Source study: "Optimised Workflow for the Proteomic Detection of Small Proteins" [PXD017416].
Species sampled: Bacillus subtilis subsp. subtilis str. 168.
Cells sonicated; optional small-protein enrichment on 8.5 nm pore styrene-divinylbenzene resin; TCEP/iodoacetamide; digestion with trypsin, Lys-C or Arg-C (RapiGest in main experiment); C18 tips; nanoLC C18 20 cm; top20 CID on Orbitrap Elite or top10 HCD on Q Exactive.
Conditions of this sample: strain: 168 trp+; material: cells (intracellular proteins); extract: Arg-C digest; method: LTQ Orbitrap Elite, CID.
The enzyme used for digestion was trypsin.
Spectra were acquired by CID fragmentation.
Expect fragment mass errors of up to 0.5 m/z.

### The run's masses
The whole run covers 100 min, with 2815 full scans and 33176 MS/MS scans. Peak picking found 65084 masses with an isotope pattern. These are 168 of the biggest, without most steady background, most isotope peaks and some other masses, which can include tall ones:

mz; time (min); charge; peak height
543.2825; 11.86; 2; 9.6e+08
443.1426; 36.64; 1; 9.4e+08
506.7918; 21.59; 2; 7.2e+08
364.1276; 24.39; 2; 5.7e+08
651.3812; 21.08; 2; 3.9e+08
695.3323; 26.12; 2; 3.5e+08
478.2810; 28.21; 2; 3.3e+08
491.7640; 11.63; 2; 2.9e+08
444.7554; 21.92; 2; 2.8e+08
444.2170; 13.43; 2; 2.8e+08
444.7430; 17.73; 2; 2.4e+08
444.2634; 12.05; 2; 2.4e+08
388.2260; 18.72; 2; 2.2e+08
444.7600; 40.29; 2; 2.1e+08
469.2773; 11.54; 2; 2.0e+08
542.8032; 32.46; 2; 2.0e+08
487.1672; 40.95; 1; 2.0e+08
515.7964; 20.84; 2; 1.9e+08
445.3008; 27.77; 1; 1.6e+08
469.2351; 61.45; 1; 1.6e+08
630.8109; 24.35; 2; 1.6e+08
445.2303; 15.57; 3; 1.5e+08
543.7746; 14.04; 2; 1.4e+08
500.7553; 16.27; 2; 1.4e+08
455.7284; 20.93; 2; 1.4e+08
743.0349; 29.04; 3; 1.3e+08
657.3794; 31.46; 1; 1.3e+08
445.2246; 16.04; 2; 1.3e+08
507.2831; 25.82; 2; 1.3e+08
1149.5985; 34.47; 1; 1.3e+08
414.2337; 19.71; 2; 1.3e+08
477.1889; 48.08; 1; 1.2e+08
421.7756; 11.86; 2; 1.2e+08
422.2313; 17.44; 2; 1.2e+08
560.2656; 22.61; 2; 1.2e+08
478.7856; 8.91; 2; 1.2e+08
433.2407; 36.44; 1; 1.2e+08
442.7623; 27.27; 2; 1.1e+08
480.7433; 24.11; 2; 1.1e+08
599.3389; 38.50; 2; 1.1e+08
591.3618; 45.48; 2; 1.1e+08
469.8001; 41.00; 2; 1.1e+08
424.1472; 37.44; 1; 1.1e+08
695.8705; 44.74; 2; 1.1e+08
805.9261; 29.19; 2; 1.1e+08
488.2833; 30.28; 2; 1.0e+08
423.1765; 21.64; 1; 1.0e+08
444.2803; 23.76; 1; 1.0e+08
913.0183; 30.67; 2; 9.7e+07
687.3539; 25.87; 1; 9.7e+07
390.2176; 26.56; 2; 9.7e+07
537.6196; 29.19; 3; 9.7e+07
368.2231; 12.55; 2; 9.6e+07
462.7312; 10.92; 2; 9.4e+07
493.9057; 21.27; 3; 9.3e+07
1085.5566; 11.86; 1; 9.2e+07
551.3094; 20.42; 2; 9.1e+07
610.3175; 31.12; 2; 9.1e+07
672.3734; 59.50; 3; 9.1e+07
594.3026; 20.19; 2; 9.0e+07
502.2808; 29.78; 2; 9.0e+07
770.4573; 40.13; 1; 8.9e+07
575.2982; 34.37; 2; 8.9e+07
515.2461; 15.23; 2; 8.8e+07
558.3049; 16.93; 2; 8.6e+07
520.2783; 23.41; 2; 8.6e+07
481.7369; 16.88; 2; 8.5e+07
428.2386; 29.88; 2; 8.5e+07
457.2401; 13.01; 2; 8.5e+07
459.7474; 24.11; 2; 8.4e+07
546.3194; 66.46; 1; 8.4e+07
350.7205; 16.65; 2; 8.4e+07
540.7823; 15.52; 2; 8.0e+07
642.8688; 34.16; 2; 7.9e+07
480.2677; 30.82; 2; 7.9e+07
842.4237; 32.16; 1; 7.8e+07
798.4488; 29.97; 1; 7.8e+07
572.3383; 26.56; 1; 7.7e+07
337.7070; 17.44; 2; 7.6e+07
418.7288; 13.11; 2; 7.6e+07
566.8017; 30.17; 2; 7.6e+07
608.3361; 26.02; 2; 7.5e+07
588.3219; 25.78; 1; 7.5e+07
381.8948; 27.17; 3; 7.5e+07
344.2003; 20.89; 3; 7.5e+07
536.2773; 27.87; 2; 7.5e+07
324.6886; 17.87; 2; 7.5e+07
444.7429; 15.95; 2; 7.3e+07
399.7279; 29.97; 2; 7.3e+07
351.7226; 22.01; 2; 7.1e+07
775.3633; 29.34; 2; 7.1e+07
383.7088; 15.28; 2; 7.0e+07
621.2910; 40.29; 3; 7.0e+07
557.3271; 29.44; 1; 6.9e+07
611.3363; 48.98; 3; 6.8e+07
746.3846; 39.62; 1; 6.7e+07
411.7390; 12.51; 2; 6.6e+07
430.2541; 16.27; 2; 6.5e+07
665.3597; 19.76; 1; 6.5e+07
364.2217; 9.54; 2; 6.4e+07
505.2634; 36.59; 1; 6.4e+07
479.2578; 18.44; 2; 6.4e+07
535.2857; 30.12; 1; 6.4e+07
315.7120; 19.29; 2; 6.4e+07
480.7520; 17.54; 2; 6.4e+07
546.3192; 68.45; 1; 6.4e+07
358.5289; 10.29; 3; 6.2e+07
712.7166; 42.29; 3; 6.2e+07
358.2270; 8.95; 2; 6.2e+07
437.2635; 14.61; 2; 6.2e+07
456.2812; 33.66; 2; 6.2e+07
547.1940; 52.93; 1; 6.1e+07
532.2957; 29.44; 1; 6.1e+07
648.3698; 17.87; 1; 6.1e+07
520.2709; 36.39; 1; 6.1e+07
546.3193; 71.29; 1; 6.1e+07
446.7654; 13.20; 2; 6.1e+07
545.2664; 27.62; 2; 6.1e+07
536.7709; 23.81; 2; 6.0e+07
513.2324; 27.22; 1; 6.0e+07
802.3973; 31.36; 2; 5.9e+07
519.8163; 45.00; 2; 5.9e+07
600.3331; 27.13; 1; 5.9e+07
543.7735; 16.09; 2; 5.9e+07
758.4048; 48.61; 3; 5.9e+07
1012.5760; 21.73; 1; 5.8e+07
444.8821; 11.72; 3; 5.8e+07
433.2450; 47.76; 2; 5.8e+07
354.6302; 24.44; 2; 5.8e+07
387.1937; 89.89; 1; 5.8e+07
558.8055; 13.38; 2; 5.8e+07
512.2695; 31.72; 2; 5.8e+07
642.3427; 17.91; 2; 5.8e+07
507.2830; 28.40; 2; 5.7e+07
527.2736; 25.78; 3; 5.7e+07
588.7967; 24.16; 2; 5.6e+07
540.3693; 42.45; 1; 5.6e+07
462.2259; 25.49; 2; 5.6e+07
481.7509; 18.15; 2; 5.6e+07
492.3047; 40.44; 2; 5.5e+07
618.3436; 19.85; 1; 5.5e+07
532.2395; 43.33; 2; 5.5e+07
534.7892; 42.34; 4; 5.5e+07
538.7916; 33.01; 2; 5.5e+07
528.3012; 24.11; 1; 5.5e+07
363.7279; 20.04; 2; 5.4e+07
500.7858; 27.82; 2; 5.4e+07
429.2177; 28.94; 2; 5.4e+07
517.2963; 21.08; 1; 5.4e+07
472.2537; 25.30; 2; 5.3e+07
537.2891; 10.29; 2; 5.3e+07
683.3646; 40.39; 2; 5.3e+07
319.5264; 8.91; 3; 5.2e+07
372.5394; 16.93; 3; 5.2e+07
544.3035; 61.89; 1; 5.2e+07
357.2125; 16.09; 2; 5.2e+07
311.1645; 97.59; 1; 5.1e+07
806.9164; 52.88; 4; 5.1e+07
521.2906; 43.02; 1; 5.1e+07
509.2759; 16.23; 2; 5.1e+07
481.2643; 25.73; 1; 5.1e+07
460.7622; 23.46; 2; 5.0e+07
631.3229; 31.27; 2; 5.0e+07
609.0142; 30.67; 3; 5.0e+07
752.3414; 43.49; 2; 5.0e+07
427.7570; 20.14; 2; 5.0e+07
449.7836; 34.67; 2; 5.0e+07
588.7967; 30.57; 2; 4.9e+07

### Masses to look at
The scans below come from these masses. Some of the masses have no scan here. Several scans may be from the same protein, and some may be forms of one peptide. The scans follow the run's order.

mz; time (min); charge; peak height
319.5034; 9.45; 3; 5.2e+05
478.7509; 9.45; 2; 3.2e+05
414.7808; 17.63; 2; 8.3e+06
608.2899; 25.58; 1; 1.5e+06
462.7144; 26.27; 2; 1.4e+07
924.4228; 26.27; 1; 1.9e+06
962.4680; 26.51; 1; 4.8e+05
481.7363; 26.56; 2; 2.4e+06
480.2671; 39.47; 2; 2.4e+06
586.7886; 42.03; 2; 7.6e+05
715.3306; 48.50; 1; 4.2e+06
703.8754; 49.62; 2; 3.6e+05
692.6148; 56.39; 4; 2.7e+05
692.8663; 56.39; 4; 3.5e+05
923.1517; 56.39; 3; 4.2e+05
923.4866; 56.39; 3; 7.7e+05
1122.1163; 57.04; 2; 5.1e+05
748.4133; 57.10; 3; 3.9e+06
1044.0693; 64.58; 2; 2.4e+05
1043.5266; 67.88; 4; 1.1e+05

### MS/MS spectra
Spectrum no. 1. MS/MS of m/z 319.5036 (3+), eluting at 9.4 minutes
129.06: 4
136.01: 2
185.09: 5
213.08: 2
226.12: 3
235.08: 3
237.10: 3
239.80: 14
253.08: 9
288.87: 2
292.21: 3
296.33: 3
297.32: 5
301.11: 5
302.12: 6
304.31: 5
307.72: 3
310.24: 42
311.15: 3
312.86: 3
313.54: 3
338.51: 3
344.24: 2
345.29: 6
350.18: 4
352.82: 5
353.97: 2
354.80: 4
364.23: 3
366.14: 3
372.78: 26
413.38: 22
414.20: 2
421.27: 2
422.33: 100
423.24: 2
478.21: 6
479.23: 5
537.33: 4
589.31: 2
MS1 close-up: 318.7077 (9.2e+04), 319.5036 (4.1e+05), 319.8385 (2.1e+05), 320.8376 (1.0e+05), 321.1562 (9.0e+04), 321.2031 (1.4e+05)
Peptide call: VIHEEMAK, 85%
Fragment annotation:
m/z 213.08: b2
m/z 239.80: y4++
m/z 350.18: b3
m/z 372.78: y6++
m/z 478.21: y4

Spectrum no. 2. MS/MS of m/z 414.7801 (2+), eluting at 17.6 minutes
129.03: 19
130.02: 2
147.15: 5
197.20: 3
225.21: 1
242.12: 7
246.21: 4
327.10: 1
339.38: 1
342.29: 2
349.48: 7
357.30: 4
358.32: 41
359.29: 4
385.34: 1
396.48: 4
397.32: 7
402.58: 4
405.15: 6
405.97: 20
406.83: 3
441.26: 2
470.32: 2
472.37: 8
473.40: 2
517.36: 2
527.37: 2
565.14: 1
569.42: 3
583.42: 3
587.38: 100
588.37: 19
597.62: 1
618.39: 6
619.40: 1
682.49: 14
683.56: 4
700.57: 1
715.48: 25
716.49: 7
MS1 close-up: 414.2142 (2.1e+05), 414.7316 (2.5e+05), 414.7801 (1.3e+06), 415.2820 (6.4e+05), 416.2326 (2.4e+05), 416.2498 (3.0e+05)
Peptide call: IKDILVK, 99%
Fragment annotation:
m/z 129.03: y1-H2O
m/z 147.15: y1
m/z 225.21: b2-NH3
m/z 242.12: b2
m/z 246.21: y2
m/z 342.29: y3-NH3
m/z 357.30: b3
m/z 358.32: y6++
m/z 359.29: y3
m/z 405.97: precursor-H2O++
m/z 470.32: b4
m/z 472.37: y4
m/z 473.40: y4 13C
m/z 569.42: y5-H2O
m/z 583.42: b5
m/z 587.38: y5
m/z 588.37: y5 13C
m/z 682.49: b6
m/z 683.56: b6 13C
m/z 715.48: y6
m/z 716.49: y6 13C

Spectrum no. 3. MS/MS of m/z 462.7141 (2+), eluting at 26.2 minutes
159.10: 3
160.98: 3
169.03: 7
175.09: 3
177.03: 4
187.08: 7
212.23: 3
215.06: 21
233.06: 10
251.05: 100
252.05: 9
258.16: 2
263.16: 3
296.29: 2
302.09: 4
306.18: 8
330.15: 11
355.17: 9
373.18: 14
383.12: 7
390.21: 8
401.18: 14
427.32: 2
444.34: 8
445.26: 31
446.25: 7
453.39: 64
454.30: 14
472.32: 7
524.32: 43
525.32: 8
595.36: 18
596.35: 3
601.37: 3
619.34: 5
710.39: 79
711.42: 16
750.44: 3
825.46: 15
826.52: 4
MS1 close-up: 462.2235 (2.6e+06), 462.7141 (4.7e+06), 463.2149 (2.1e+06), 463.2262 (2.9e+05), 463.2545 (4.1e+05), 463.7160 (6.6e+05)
Peptide call: VDDAAFMR, 99%
Fragment annotation:
m/z 175.09: y1
m/z 187.08: a2
m/z 215.06: b2
m/z 302.09: a3
m/z 306.18: y2
m/z 330.15: b3
m/z 373.18: a4
m/z 383.12: b4-H2O
m/z 401.18: b4
m/z 444.34: a5
m/z 453.39: y3
m/z 454.30: y3 13C
m/z 472.32: b5
m/z 524.32: y4
m/z 525.32: y4 13C
m/z 595.36: y5
m/z 596.35: y5 13C
m/z 601.37: b6-H2O
m/z 619.34: b6
m/z 710.39: y6
m/z 711.42: y6 13C
m/z 750.44: b7
m/z 825.46: y7
m/z 826.52: y7 13C

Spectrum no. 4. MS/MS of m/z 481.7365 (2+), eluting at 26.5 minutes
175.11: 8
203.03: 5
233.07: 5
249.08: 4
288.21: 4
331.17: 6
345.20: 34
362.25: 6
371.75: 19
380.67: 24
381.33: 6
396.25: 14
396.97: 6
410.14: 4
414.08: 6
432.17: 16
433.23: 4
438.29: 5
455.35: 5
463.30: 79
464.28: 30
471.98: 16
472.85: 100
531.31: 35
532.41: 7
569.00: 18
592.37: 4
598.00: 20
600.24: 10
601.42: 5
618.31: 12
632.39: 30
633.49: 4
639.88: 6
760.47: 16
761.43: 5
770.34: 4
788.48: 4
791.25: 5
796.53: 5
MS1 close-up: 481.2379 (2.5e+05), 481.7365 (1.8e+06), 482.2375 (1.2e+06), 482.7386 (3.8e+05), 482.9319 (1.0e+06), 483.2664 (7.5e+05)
Peptide call: SDQTWGLR, 99%
Fragment annotation:
m/z 203.03: b2
m/z 288.21: y2
m/z 331.17: b3
m/z 345.20: y3
m/z 371.75: y6-H2O++
m/z 380.67: y6++
m/z 432.17: b4
m/z 433.23: b4 13C
m/z 438.29: y7++
m/z 472.85: precursor-H2O++
m/z 531.31: y4
m/z 532.41: y4 13C
m/z 600.24: b5-H2O
m/z 601.42: b5-H2O 13C
m/z 618.31: b5
m/z 632.39: y5
m/z 633.49: y5 13C
m/z 760.47: y6
m/z 761.43: y6 13C
m/z 770.34: b7-H2O
m/z 788.48: b7

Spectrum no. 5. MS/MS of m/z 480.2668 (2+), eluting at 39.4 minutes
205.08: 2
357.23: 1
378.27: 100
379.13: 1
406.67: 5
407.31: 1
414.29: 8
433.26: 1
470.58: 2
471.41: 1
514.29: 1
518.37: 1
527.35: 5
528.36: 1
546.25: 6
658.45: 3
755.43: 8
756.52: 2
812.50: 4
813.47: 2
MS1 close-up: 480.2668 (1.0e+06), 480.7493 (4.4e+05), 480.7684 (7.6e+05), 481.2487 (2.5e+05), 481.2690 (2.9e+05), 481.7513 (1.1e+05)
Peptide call: FGPMLPGIK, 90%
Fragment annotation:
m/z 205.08: b2
m/z 378.27: y7++
m/z 406.67: y8++
m/z 414.29: y4
m/z 433.26: b4
m/z 527.35: y5
m/z 546.25: b5
m/z 658.45: y6
m/z 755.43: y7
m/z 756.52: y7 13C
m/z 812.50: y8
m/z 813.47: b8

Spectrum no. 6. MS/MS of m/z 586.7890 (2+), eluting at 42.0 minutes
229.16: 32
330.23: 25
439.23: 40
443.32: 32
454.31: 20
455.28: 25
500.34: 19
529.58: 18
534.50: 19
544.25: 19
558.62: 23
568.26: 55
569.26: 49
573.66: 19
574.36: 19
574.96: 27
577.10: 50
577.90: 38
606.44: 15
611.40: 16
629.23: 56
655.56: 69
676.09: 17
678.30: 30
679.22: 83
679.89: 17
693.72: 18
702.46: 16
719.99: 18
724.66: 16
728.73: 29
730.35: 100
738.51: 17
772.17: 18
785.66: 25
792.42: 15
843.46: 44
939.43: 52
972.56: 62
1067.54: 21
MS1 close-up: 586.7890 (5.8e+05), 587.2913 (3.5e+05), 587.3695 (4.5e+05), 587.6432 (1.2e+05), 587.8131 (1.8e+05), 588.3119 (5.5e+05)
Peptide call: SLELGEYFKS, 99%
Fragment annotation:
m/z 330.23: b3
m/z 443.32: b4
m/z 500.34: b5
m/z 534.50: b9++ or y9-H2O++
m/z 544.25: y4
m/z 611.40: b6-H2O
m/z 629.23: b6
m/z 730.35: y6
m/z 792.42: b7
m/z 843.46: y7
m/z 939.43: b8
m/z 972.56: y8
m/z 1067.54: b9

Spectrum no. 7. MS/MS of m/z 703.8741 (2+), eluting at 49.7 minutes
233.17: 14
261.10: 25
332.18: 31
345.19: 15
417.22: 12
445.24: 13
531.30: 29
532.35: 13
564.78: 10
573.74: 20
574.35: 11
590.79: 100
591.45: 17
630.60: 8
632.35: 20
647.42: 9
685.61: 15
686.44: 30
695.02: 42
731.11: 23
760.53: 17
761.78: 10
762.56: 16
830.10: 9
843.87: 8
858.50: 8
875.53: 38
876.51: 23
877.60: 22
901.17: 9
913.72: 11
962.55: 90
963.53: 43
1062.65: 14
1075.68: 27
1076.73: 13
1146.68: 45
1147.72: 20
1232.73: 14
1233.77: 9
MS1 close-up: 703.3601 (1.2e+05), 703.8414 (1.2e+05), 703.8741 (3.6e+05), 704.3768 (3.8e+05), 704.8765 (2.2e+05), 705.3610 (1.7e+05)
Relative to scan 4, this peptide measures about 444.28 Da heavier. The peaks in common include that scan's y3, y4, y5 and y6. Moved by the same mass: scan 4's b2 to 647.42 (b6 here), b5 to 1062.65 (b9 here), b7 to 1232.73 (b11 here).
Peptide call: FLALSDQTWGLR, 99%
Fragment annotation:
m/z 233.17: a2
m/z 261.10: b2
m/z 332.18: b3
m/z 345.19: y3
m/z 417.22: a4
m/z 445.24: b4
m/z 531.30: y4
m/z 630.60: y11++
m/z 632.35: y5
m/z 647.42: b6
m/z 695.02: precursor-H2O++
m/z 760.53: y6
m/z 875.53: y7
m/z 962.55: y8
m/z 963.53: y8 13C
m/z 1062.65: b9
m/z 1075.68: y9
m/z 1076.73: y9 13C
m/z 1146.68: y10
m/z 1147.72: y10 13C
m/z 1232.73: b11
m/z 1233.77: b11 13C

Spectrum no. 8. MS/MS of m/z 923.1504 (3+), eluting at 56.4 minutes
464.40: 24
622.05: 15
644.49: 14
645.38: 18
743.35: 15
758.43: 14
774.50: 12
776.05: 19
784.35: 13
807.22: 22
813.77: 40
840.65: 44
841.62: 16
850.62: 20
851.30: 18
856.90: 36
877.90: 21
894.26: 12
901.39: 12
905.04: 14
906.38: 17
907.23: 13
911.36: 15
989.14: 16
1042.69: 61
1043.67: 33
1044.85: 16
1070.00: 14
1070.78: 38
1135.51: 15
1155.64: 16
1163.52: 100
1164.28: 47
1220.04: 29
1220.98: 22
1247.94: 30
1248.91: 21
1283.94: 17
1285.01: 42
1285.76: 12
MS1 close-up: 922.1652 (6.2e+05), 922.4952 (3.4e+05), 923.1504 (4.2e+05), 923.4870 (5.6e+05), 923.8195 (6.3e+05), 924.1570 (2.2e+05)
Peptide call: SLELGEYFKSELESIDSPVIKEVR, 99%
Fragment annotation:
m/z 464.40: y8++
m/z 622.05: y11++
m/z 644.49: y5
m/z 743.35: y13++ or y6
m/z 774.50: b7-H2O
m/z 776.05: y20+++
m/z 807.22: b14++
m/z 813.77: y21+++
m/z 840.65: y7
m/z 841.62: y7 13C
m/z 851.30: y15++
m/z 856.90: y22+++
m/z 1042.69: y9
m/z 1043.67: y9 13C
m/z 1070.00: y18++
m/z 1155.64: y10
m/z 1163.52: y20++
m/z 1220.04: y21++
m/z 1247.94: b22++

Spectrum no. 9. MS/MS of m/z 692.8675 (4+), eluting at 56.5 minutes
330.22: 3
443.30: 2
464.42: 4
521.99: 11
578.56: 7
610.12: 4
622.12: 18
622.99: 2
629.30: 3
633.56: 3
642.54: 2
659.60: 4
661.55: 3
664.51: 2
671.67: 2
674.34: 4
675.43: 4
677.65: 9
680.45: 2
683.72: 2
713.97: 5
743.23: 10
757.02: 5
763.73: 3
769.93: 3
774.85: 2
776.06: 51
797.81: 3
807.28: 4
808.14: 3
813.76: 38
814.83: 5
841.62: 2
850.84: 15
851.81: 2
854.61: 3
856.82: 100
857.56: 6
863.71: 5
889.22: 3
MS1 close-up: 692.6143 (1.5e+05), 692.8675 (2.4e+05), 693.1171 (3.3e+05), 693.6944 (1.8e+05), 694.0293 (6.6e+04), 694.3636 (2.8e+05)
Peptide call: SLELGEYFKSELESIDSPVIKEVR at M+1, 99%
Fragment annotation:
m/z 330.22: b3
m/z 443.30: b4
m/z 521.99: y9++
m/z 622.12: y11++
m/z 629.30: b6
m/z 677.65: y12-H2O++
m/z 743.23: y13++ or y6
m/z 776.06: y20+++
m/z 813.76: y21+++
m/z 856.82: y22+++

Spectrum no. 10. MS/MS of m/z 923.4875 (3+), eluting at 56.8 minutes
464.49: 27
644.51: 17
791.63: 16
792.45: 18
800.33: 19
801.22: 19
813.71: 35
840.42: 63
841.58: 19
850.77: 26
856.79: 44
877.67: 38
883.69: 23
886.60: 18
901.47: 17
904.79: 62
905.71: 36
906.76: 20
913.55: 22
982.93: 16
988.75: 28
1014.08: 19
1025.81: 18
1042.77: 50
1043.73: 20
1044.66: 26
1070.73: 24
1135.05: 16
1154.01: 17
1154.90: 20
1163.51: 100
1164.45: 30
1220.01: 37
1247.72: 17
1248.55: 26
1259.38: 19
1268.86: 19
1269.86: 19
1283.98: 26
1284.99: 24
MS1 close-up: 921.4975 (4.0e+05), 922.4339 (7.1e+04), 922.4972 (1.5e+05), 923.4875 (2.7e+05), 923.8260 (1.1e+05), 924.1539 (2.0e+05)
Peptide call: SLELGEYFKSELESIDSPVIKEVR at M+1, 99%
Fragment annotation:
m/z 464.49: y8++
m/z 644.51: y5
m/z 792.45: b7
m/z 813.71: y21+++
m/z 840.42: y7
m/z 841.58: y7 13C
m/z 856.79: y22+++
m/z 988.75: y17++
m/z 1025.81: y9-NH3
m/z 1042.77: y9
m/z 1043.73: y9 13C
m/z 1135.05: y19++
m/z 1163.51: y20++
m/z 1220.01: y21++
m/z 1247.72: b22++
m/z 1283.98: b11
m/z 1284.99: b11 13C

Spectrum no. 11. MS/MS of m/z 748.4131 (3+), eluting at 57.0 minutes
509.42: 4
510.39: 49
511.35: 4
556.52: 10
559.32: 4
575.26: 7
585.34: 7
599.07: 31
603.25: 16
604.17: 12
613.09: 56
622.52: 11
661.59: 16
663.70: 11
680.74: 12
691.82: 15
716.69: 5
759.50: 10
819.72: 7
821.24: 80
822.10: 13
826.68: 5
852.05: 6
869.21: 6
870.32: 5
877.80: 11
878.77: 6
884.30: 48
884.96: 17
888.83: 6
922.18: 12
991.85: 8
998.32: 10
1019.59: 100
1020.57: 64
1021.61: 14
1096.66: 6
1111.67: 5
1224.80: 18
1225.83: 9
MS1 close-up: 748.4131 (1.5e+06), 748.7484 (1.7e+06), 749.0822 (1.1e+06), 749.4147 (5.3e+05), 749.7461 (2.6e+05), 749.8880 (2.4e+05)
Peptide call: GFGPMLPGIKLIPYGDVEALR, 99%
Fragment annotation:
m/z 510.39: y9++
m/z 556.52: b11++
m/z 575.26: a6
m/z 603.25: b6
m/z 613.09: b12++
m/z 661.59: b13++ or y18+++
m/z 680.74: y19+++
m/z 759.50: y7
m/z 821.24: y15++
m/z 877.80: y16++
m/z 991.85: y18++
m/z 998.32: b10
m/z 1019.59: y9
m/z 1020.57: y9 13C
m/z 1111.67: b11
m/z 1224.80: b12
m/z 1225.83: b12 13C

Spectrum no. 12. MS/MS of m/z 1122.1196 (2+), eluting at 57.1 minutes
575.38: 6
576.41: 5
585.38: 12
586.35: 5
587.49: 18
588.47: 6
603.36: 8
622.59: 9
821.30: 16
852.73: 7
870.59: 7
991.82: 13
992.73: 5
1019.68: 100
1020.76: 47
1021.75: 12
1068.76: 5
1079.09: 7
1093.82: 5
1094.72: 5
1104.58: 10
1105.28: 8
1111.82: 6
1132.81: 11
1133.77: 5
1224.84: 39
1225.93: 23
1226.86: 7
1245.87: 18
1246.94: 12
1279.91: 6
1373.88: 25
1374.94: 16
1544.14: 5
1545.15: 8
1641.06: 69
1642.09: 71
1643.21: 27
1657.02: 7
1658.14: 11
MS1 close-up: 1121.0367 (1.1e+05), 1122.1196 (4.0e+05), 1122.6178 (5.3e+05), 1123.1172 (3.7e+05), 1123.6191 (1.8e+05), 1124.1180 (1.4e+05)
Same neutral mass as scan 11, at another charge and at about the same time. Recurring here: scan 11's b6, b11, b12, y9, y15++ and y18++.
Peptide call: GFGPMLPGIKLIPYGDVEALR, 90%
Fragment annotation:
m/z 575.38: a6
m/z 585.38: b6-H2O
m/z 587.49: y5
m/z 588.47: y5 13C
m/z 603.36: b6
m/z 821.30: y15++
m/z 852.73: b9-H2O
m/z 870.59: b9
m/z 991.82: y18++
m/z 1019.68: y9
m/z 1020.76: y9 13C
m/z 1094.72: b11-NH3
m/z 1111.82: b11
m/z 1132.81: y10
m/z 1133.77: y10 13C
m/z 1224.84: b12
m/z 1225.93: b12 13C
m/z 1245.87: y11
m/z 1246.94: y11 13C
m/z 1373.88: y12
m/z 1374.94: y12 13C
m/z 1544.14: y14
m/z 1641.06: y15
m/z 1642.09: y15 13C
m/z 1657.02: b16

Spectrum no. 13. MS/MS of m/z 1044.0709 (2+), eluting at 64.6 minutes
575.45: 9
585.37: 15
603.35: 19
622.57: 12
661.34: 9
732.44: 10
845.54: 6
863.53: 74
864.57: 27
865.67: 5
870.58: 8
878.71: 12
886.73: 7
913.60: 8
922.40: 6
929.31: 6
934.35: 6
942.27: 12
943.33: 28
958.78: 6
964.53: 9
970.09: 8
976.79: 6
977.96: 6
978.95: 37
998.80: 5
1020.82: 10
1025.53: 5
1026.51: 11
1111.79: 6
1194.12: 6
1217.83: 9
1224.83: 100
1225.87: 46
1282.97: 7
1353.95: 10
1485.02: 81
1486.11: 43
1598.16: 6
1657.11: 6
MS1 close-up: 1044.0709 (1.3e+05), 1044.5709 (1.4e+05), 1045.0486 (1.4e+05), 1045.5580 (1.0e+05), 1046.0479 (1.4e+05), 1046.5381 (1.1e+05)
Against scan 11, this peptide measures about 156.09 Da lighter. The peaks in common include scan 11's b10, b11 and b12. Shifted by that mass, divided by the ion's charge: that scan's y9 to 863.53 (y8 here), y18++ to 913.60 (y17++ here).
Peptide call: GFGPMLPGIKLIPYGDVEAL, 99%
Fragment annotation:
m/z 575.45: a6
m/z 585.37: b6-H2O or y6-H2O
m/z 603.35: y6 or b6
m/z 845.54: y8-H2O
m/z 863.53: y8
m/z 864.57: y8 13C
m/z 870.58: b9
m/z 878.71: b17++
m/z 913.60: y17++
m/z 942.27: y18++
m/z 943.33: b18++
m/z 976.79: y9
m/z 978.95: b19++
m/z 998.80: b10
m/z 1111.79: b11
m/z 1217.83: y11
m/z 1224.83: b12
m/z 1225.87: b12 13C
m/z 1485.02: y14
m/z 1486.11: y14 13C
m/z 1598.16: y15
m/z 1657.11: b16

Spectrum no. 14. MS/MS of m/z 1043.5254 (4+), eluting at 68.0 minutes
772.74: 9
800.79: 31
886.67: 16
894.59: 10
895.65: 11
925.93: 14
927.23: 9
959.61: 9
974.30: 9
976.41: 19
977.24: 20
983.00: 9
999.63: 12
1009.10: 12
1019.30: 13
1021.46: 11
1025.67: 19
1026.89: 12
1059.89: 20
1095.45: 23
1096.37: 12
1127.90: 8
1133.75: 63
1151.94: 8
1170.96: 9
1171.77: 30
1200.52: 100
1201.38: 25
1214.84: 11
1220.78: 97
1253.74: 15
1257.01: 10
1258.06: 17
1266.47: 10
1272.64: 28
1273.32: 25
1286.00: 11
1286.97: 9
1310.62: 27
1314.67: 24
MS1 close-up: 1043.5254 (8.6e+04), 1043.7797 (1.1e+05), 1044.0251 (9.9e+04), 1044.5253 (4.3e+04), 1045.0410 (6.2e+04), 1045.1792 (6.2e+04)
Peptide call: EILGVFNPGSHGSTFGGN[+0.9840]PLAC[+57.0215]AVSIASLEVLEDEKLADR, 20%; else EILGVFNPGSHGSTFGGNPLAC[+57.0215]AVSIASLEVLEDEKLADR at M+1, 10%; else EILGVFN[+0.9840]PGSHGSTFGGNPLAC[+57.0215]AVSIASLEVLEDEKLADR, 5%
Fragment annotation (best match):
m/z 800.79: y22+++ or b16++
m/z 894.59: y16++
m/z 1133.75: y33+++
m/z 1151.94: y21++
m/z 1171.77: y34+++
m/z 1200.52: y22++
m/z 1220.78: y35+++
m/z 1286.00: y24++
m/z 1314.67: y25++

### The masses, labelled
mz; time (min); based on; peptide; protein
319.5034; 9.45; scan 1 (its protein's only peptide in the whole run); VIHEEMAK; nadB (rests on one peptide)
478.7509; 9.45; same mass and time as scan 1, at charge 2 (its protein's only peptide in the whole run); VIHEEMAK; nadB (rests on one peptide)
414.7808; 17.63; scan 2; IKDILVK; cheY
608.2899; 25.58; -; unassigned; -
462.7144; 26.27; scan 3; VDDAAFMR; cheY
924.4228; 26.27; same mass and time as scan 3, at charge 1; VDDAAFMR; cheY
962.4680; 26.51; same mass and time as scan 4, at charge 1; SDQTWGLR; rpoE
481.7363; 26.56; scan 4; SDQTWGLR; rpoE
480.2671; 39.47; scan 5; FGPMLPGIK; rocD
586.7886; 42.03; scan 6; SLELGEYFKS; rocD
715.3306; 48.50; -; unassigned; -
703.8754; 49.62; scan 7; FLALSDQTWGLR; rpoE
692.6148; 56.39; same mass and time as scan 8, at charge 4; SLELGEYFKSELESIDSPVIKEVR; rocD
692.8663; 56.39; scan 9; SLELGEYFKSELESIDSPVIKEVR at M+1; rocD
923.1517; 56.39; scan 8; SLELGEYFKSELESIDSPVIKEVR; rocD
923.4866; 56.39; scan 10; SLELGEYFKSELESIDSPVIKEVR at M+1; rocD
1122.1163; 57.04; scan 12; GFGPMLPGIKLIPYGDVEALR; rocD
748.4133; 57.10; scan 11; GFGPMLPGIKLIPYGDVEALR; rocD
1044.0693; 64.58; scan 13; GFGPMLPGIKLIPYGDVEAL; rocD
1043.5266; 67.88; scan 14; EILGVFNPGSHGSTFGGN[+0.9840]PLAC[+57.0215]AVSIASLEVLEDEKLADR (only a guess); rocD, if the peptide is right

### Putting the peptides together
- Scans 2 and 3: 2 peptides of Chemotaxis protein CheY (cheY, P24072). These scans cover residues 8-15 and 18-24 of its 120 residues.
- Scans 4 and 7: 2 peptides of DNA-directed RNA polymerase subunit delta (rpoE, P12464). These scans cover residues 68-79 of its 173 residues.
- Scans 5, 6, 8, 9, 10, 11, 12 and 13: 5 peptides of Ornithine aminotransferase (rocD, P38021). These scans cover residues 163-183 and 315-338 of its 401 residues. Scan 14 may belong here too.